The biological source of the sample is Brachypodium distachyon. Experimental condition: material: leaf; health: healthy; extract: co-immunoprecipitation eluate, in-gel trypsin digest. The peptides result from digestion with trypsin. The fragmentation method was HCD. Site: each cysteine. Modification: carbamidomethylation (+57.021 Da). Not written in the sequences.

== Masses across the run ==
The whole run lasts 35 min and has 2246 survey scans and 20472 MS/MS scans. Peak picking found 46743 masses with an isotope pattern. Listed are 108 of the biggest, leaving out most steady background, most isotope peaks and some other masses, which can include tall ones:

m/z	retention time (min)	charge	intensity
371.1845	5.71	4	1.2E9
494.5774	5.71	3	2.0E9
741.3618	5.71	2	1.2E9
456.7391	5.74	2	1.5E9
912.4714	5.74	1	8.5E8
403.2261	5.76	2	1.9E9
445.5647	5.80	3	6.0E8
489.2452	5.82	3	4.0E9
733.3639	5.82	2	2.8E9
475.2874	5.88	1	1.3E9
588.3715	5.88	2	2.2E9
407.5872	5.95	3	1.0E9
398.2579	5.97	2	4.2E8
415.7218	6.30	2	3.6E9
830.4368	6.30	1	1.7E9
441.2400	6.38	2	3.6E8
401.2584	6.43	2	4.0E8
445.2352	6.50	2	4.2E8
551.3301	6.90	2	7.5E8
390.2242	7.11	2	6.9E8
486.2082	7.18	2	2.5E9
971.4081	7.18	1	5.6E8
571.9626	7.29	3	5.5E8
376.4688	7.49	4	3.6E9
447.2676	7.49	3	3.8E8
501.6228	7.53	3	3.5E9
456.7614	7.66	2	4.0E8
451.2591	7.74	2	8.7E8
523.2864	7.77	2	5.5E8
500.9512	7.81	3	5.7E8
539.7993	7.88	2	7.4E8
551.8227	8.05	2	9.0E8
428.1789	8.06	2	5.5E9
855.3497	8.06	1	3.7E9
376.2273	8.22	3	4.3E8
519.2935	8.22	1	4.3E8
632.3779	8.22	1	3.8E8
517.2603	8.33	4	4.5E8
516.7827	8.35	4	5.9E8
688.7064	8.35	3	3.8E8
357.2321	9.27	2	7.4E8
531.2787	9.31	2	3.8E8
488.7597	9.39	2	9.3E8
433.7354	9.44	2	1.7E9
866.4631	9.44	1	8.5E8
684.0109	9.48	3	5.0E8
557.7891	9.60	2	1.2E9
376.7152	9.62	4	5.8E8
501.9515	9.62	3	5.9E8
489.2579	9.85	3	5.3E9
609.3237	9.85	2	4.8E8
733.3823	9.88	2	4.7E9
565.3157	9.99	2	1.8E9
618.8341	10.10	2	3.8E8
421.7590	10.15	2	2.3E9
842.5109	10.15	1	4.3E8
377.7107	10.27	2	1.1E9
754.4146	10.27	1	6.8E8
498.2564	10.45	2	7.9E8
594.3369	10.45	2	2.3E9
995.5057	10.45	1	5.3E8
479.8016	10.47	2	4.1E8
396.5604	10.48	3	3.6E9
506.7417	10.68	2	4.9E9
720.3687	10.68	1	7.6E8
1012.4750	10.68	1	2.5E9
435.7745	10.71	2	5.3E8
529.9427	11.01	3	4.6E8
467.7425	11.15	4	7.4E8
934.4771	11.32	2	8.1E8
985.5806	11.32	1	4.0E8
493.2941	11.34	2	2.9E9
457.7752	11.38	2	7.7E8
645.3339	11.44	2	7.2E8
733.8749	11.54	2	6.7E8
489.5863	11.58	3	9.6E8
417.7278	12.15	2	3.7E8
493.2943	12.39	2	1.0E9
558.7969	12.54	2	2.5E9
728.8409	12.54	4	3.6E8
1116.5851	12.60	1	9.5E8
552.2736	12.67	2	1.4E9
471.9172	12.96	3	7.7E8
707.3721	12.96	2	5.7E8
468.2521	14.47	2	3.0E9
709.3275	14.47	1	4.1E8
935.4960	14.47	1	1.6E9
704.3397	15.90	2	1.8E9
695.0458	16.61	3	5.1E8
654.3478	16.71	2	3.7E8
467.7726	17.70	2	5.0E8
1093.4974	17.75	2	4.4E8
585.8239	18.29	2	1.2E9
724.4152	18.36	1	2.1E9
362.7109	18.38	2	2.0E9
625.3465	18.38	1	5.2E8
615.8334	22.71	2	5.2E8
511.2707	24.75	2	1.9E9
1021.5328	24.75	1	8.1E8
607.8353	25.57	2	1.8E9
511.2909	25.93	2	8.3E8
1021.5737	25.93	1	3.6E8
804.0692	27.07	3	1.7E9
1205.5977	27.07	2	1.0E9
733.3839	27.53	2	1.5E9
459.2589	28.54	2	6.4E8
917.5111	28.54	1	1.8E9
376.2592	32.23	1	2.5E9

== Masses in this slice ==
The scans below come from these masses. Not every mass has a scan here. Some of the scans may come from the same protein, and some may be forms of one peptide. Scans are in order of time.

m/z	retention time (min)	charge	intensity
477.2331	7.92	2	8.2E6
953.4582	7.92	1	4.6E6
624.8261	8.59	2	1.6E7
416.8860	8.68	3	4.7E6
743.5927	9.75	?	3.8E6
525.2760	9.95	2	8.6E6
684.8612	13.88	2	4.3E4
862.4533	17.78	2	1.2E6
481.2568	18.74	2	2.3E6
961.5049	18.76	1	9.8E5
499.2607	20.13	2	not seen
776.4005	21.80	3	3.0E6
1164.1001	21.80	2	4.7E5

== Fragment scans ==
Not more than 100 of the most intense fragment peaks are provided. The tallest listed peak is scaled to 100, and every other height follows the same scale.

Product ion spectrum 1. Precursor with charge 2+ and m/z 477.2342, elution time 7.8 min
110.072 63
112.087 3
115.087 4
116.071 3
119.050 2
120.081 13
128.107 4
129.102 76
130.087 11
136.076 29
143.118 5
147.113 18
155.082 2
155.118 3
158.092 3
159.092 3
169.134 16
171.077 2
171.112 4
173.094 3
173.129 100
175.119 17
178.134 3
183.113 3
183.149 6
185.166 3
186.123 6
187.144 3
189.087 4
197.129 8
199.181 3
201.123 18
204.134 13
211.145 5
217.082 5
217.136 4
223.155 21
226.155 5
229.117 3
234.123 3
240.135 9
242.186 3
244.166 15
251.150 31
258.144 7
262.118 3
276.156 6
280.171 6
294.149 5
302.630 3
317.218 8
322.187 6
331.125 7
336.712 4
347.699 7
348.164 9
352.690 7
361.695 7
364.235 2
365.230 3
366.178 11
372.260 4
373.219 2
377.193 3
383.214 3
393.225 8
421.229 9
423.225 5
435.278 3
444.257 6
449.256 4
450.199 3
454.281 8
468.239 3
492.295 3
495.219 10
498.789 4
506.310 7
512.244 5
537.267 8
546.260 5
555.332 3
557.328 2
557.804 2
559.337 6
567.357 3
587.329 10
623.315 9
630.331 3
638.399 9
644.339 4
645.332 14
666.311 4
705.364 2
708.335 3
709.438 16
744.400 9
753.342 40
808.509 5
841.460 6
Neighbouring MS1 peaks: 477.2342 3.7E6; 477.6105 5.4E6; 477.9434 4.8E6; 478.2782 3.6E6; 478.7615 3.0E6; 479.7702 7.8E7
Assignment: SLSENFEK
Confidence in the match: 95%
Protein: Sucrose-phosphatase (LOC100829936, I1H316)
Annotated peaks: [(120.081, "F immonium"), (129.102, "y1-H2O"), (130.087, "y1-NH3"), (147.113, "y1"), (173.129, "a2"), (183.113, "b2-H2O"), (201.123, "b2"), (258.144, "y2-H2O"), (276.156, "y2"), (331.125, "internal-SEN"), (423.225, "y3"), (537.267, "y4"), (666.311, "y5"), (753.342, "y6")]

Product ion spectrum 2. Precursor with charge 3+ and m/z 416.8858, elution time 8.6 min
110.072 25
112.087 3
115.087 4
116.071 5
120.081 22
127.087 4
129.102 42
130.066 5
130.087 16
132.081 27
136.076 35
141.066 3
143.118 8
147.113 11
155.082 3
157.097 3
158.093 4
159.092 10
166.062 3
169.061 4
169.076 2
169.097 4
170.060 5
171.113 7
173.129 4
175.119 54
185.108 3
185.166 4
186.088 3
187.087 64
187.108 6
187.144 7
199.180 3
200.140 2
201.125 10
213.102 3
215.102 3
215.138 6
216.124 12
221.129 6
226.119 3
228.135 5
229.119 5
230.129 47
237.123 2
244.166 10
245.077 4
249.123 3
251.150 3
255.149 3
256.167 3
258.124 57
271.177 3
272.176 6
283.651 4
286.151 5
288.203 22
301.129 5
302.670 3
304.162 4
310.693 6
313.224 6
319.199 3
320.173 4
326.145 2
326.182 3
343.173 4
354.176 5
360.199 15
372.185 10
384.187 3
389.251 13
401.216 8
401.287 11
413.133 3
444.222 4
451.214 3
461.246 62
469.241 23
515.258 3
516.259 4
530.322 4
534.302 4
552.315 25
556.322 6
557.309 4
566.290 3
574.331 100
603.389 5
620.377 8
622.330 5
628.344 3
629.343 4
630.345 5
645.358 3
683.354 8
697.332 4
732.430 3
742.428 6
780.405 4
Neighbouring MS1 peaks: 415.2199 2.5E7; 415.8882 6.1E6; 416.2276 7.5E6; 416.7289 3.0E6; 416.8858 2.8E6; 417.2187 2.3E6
Assignment: GKADPPMYTIR
Confidence in the match: 99%
Protein: PIFI-like Ig-like domain-containing protein (LOC100845363, I1GQJ4)
Annotated peaks: [(112.087, "R-NH3 immonium"), (120.081, "b3-H2O^2+"), (136.076, "Y immonium"), (158.093, "y1-NH3"), (169.097, "b2-NH3"), (175.119, "y1"), (226.119, "b5-H2O^2+"), (271.177, "y2-NH3"), (283.651, "b6^2+"), (288.203, "y2"), (354.176, "b4-H2O"), (372.185, "b4"), (389.251, "y3"), (469.241, "b5"), (534.302, "y4-H2O"), (552.315, "y4"), (566.290, "b6"), (683.354, "y5"), (697.332, "b7"), (780.405, "y6")]

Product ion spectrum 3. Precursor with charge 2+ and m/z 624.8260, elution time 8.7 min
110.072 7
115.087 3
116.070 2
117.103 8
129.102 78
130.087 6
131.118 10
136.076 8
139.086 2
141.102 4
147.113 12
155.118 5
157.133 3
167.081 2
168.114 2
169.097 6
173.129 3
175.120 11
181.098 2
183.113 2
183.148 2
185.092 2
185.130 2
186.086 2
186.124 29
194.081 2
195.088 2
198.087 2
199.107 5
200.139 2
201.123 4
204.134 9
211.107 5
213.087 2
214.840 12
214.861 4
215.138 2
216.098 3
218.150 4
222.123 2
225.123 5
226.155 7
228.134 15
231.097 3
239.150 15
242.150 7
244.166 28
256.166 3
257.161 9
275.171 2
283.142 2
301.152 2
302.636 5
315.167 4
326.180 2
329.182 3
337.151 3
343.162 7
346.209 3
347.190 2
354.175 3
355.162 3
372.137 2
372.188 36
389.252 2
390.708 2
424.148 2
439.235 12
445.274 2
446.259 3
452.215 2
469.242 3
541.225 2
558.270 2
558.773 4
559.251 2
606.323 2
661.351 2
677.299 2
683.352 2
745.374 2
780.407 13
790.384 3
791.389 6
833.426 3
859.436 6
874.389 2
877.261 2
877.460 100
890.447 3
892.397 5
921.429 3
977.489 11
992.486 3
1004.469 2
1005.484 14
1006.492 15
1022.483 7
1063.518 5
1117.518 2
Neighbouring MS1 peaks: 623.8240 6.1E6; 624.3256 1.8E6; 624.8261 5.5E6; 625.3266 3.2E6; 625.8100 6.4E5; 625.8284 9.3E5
Same neutral mass as scan 2, at another charge and at about the same time. Shared peaks include that scan's b4, b5, y1, y3, y5 and y6.
Assignment: GKADPPMYTIR
Confidence in the match: 99%
Protein: PIFI-like Ig-like domain-containing protein (LOC100845363, I1GQJ4)
Annotated peaks: [(136.076, "Y immonium"), (168.114, "b2-H2O"), (169.097, "b2-NH3"), (175.120, "y1"), (186.124, "b2"), (239.150, "b3-H2O"), (257.161, "b3"), (315.167, "internal-KAD"), (354.175, "b4-H2O"), (355.162, "b4-NH3"), (372.188, "b4"), (389.252, "y3"), (390.708, "y6^2+"), (439.235, "y7^2+"), (452.215, "b5-NH3"), (469.242, "b5"), (683.352, "y5"), (780.407, "y6"), (877.460, "y7"), (992.486, "y8"), (1063.518, "y9")]

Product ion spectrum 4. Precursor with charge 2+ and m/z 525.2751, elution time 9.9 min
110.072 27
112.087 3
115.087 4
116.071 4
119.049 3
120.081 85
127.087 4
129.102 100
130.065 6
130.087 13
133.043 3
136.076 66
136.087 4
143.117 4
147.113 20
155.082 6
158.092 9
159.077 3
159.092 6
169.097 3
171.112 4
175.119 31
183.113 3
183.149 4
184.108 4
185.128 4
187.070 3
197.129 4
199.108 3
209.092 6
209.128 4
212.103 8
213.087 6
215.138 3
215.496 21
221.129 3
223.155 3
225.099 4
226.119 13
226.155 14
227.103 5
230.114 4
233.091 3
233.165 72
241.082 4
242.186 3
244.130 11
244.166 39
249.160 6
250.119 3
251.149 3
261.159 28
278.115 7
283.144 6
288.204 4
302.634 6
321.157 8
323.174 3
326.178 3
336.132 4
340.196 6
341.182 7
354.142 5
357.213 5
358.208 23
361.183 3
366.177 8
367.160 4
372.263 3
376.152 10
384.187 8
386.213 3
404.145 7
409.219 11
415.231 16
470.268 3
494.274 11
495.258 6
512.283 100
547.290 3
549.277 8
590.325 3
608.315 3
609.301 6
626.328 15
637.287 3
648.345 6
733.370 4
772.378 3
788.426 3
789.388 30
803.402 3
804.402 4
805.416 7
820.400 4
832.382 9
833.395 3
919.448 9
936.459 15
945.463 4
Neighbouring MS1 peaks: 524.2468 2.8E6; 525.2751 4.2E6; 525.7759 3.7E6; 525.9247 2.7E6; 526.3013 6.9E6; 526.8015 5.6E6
Assignment: IFYNPGPNK
Confidence in the match: 99%
Protein: PIFI-like Ig-like domain-containing protein (LOC100845363, I1GQJ4)
Annotated peaks: [(120.081, "F immonium"), (127.087, "internal-PG-CO"), (129.102, "y1-H2O"), (130.087, "y1-NH3"), (136.076, "Y immonium"), (147.113, "y1"), (155.082, "internal-PG"), (184.108, "internal-NP-CO"), (212.103, "internal-NP"), (233.165, "a2"), (244.130, "y2-NH3"), (250.119, "internal-YN-CO"), (261.159, "b2"), (278.115, "internal-YN"), (340.196, "y3-H2O"), (341.182, "y3-NH3"), (358.208, "y3"), (366.177, "internal-NPGP"), (415.231, "y4"), (495.258, "y5-NH3"), (512.283, "y5"), (609.301, "y6-NH3"), (626.328, "y6"), (789.388, "b7"), (936.459, "y8")]

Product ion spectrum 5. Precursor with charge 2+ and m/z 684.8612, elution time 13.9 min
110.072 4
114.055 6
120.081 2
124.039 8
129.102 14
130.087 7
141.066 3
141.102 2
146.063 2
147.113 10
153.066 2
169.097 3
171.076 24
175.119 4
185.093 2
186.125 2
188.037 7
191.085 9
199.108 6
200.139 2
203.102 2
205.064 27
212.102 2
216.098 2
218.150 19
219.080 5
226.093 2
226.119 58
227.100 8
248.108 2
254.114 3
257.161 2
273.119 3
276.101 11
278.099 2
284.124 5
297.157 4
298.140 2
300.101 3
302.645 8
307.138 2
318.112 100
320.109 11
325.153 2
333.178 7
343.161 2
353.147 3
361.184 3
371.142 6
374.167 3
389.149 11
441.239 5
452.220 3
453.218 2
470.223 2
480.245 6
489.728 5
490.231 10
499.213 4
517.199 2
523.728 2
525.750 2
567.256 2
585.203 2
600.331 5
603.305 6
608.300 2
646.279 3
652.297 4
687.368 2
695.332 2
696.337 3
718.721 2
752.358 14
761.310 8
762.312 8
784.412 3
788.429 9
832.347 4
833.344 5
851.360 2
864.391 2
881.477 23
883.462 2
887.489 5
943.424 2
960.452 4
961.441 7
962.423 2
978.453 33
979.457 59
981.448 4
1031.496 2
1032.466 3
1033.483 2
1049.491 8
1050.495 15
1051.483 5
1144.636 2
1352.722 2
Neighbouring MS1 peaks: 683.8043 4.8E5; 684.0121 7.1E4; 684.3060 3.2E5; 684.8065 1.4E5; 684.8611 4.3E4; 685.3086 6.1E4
Assignment: TTNGLPPSPGEGLK picked at isotope +1
Confidence in the match: 60%
Runners-up: TTN[+0.9840]GLPPSPGEGLK, 20%
The 1 Da shift has two readings: isotope or deamidation.
Protein: PIFI-like Ig-like domain-containing protein (LOC100845363, I1GQJ4), if the peptide is right
Annotated peaks for the leading candidate: [(129.102, "y1-H2O"), (130.087, "y1-NH3"), (147.113, "y1"), (185.093, "b2-H2O"), (203.102, "b2"), (374.167, "b4"), (441.239, "y9^2+"), (470.223, "b5-NH3"), (600.331, "y6"), (687.368, "y7"), (784.412, "y8"), (881.477, "y9"), (1033.483, "b11-H2O")]

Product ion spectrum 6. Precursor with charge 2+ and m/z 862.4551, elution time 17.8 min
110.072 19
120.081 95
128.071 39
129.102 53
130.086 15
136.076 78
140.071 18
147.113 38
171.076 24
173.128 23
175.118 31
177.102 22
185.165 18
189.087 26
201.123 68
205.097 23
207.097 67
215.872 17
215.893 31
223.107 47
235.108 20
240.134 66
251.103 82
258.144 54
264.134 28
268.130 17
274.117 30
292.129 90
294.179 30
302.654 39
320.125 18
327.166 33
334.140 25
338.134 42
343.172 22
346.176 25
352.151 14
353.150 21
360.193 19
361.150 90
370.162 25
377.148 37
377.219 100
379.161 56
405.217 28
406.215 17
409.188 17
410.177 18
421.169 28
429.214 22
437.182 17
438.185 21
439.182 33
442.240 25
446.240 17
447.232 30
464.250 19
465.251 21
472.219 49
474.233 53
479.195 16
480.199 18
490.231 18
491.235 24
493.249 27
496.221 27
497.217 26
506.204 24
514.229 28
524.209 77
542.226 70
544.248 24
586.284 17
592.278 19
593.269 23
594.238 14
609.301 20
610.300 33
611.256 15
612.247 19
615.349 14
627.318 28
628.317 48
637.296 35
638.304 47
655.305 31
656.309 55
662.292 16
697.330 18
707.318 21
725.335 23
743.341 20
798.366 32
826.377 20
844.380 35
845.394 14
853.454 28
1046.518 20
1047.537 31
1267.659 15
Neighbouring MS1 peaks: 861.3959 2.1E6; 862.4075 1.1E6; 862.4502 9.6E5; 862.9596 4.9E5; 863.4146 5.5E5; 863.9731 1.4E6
Assignment: RADVPKADSVVEYFK
Confidence in the match: 90%
Protein: Sucrose-phosphatase (LOC100829936, I1H316)
Annotated peaks: [(120.081, "F immonium"), (129.102, "y1-H2O"), (130.086, "y1-NH3"), (136.076, "Y immonium"), (147.113, "y1"), (294.179, "y2"), (343.172, "b3"), (442.240, "b4"), (586.284, "y4"), (853.454, "b8"), (1267.659, "b12")]

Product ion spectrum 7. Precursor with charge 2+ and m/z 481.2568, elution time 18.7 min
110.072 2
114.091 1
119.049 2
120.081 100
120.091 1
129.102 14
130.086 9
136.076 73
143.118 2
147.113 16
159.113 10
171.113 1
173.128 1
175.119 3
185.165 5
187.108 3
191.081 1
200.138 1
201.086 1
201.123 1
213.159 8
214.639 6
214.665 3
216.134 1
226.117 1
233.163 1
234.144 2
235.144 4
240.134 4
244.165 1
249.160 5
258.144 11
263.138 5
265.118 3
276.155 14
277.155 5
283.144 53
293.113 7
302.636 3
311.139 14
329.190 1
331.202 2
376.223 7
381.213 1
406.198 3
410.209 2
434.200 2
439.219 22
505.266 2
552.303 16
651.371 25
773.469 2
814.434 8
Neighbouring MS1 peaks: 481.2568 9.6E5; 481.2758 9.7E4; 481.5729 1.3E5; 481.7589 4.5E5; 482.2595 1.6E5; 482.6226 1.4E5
Assignment: FYVLYEK
Confidence in the match: 99%
Protein: Sucrose-phosphatase (LOC100829936, I1H316)
Annotated peaks: [(120.081, "F immonium"), (129.102, "y1-H2O"), (130.086, "y1-NH3"), (136.076, "Y immonium"), (147.113, "y1"), (185.165, "internal-VL-CO"), (213.159, "internal-VL"), (235.144, "internal-YV-CO"), (249.160, "internal-LY-CO"), (258.144, "y2-H2O"), (263.138, "internal-YV"), (265.118, "internal-YE-CO"), (276.155, "y2"), (277.155, "internal-LY"), (283.144, "a2"), (293.113, "internal-YE"), (311.139, "b2"), (376.223, "internal-YVL"), (406.198, "internal-LYE"), (410.209, "b3"), (439.219, "y3"), (505.266, "internal-VLYE"), (552.303, "y4"), (651.371, "y5"), (814.434, "y6")]

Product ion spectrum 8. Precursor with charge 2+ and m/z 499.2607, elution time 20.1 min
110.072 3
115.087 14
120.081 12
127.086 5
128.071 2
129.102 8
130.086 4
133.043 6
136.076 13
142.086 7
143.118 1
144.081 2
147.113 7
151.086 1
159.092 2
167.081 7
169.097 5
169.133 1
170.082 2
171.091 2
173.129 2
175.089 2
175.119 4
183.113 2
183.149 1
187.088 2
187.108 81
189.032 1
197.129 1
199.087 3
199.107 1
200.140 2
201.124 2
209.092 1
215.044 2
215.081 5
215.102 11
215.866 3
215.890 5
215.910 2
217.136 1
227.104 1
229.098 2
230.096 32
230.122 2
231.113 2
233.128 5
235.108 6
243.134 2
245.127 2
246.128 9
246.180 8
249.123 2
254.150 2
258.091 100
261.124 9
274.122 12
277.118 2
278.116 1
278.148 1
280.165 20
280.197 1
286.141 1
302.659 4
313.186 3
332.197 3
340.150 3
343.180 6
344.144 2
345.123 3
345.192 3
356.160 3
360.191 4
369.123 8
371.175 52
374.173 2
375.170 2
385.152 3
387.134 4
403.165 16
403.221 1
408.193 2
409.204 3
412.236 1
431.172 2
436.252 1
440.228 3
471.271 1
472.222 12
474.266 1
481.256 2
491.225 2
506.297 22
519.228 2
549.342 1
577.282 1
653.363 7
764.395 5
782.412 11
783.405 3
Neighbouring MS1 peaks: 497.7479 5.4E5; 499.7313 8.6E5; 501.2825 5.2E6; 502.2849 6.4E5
Assignment: DVEFPYVK picked at isotope +1
Confidence in the match: 70%
Protein: Sucrose-phosphatase (LOC100829936, I1H316), if the peptide is right
Annotated peaks: [(120.081, "F immonium"), (129.102, "y1-H2O"), (130.086, "y1-NH3"), (136.076, "Y immonium"), (147.113, "y1"), (187.108, "a2"), (215.102, "b2"), (246.180, "y2"), (344.144, "b3"), (356.160, "internal-EFP-H2O"), (360.191, "internal-PYV"), (374.173, "internal-EFP"), (408.193, "internal-FPY"), (506.297, "y4"), (653.363, "y5"), (764.395, "y6-H2O"), (782.412, "y6")]

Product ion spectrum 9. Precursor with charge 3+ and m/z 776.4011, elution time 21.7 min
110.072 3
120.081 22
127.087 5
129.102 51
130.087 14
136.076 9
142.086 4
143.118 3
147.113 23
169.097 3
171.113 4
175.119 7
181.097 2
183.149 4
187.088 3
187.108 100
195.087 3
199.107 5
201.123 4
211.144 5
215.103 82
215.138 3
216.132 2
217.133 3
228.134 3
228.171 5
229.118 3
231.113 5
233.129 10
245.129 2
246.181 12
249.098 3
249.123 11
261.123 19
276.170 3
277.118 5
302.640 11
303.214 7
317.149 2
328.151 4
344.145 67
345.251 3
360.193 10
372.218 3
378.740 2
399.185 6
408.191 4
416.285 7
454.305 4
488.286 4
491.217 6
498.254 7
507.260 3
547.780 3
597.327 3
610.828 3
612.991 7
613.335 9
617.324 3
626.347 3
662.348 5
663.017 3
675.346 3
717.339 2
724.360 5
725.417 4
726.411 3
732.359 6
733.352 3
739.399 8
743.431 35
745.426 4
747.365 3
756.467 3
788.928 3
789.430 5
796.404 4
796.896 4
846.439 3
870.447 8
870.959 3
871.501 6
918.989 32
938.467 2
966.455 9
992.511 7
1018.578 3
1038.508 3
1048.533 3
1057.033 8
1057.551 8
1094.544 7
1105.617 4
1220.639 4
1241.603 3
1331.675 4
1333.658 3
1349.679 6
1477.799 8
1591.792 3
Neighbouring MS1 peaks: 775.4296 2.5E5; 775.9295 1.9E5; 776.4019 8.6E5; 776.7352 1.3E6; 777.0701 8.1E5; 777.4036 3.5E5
Assignment: DVEFPYVKEDSFKPTEAVVK
Confidence in the match: 99%
Protein: Sucrose-phosphatase (LOC100829936, I1H316)
Annotated peaks: [(120.081, "F immonium"), (129.102, "y1-H2O"), (130.087, "y1-NH3"), (136.076, "Y immonium"), (143.118, "internal-AV-CO"), (147.113, "y1"), (171.113, "internal-AV"), (181.097, "internal-PT-H2O"), (187.108, "a2"), (199.107, "internal-PT"), (201.123, "internal-VE-CO"), (215.103, "b2"), (217.133, "internal-FP-CO"), (228.171, "y2-H2O"), (229.118, "internal-VE"), (233.129, "internal-PY-CO"), (245.129, "internal-FP"), (246.181, "y2"), (249.123, "internal-EF-CO"), (261.123, "internal-PY"), (276.170, "internal-FK"), (277.118, "internal-EF"), (328.151, "internal-PTE"), (344.145, "b3"), (345.251, "y3"), (360.193, "internal-PYV"), (372.218, "y7^2+"), (399.185, "internal-PTEA"), (408.191, "internal-FPY"), (416.285, "y4"), (488.286, "internal-PYVK"), (491.217, "b4"), (498.254, "internal-PTEAV"), (507.260, "internal-FPYV"), (597.327, "internal-PTEAVV"), (610.828, "y11^2+"), (617.324, "internal-PYVKE"), (675.346, "y12^2+"), (725.417, "y7-H2O"), (726.411, "y7-NH3"), (732.359, "internal-PYVKED"), (739.399, "y13^2+"), (743.431, "y7"), (788.928, "y14^2+"), (789.430, "y14^2+ isotope"), (918.989, "y16^2+"), (992.511, "y17^2+"), (1018.578, "y9"), (1048.533, "y18-NH3^2+"), (1057.033, "y18^2+"), (1105.617, "y10"), (1220.639, "y11"), (1331.675, "y12-H2O"), (1349.679, "y12"), (1477.799, "y13")]

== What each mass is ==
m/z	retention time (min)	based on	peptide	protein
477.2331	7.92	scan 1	SLSENFEK	Sucrose-phosphatase (I1H316)
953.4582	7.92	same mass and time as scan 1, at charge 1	SLSENFEK	Sucrose-phosphatase (I1H316)
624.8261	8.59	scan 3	GKADPPMYTIR	PIFI-like Ig-like domain-containing protein (I1GQJ4)
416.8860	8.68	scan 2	GKADPPMYTIR	PIFI-like Ig-like domain-containing protein (I1GQJ4)
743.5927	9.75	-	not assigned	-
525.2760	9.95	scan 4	IFYNPGPNK	PIFI-like Ig-like domain-containing protein (I1GQJ4)
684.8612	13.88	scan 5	TTNGLPPSPGEGLK picked at isotope +1 (uncertain)	PIFI-like Ig-like domain-containing protein (I1GQJ4), if the peptide is right
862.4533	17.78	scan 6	RADVPKADSVVEYFK	Sucrose-phosphatase (I1H316)
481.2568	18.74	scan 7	FYVLYEK	Sucrose-phosphatase (I1H316)
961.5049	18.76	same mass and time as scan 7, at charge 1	FYVLYEK	Sucrose-phosphatase (I1H316)
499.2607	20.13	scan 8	DVEFPYVK picked at isotope +1 (uncertain)	Sucrose-phosphatase (I1H316), if the peptide is right
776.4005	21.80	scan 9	DVEFPYVKEDSFKPTEAVVK	Sucrose-phosphatase (I1H316)
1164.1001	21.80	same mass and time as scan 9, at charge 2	DVEFPYVKEDSFKPTEAVVK	Sucrose-phosphatase (I1H316)

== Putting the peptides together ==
- Scans 1, 6, 7 and 9: 4 peptides of Sucrose-phosphatase (LOC100829936, I1H316). These scans cover residues 145-152, 269-295 and 298-312 of its 422 residues. Scan 8 may belong here too.
- Scans 2, 3 and 4: 2 peptides of PIFI-like Ig-like domain-containing protein (LOC100845363, I1GQJ4). These scans cover residues 96-104 and 138-148 of its 267 residues. Scan 5 may belong here too.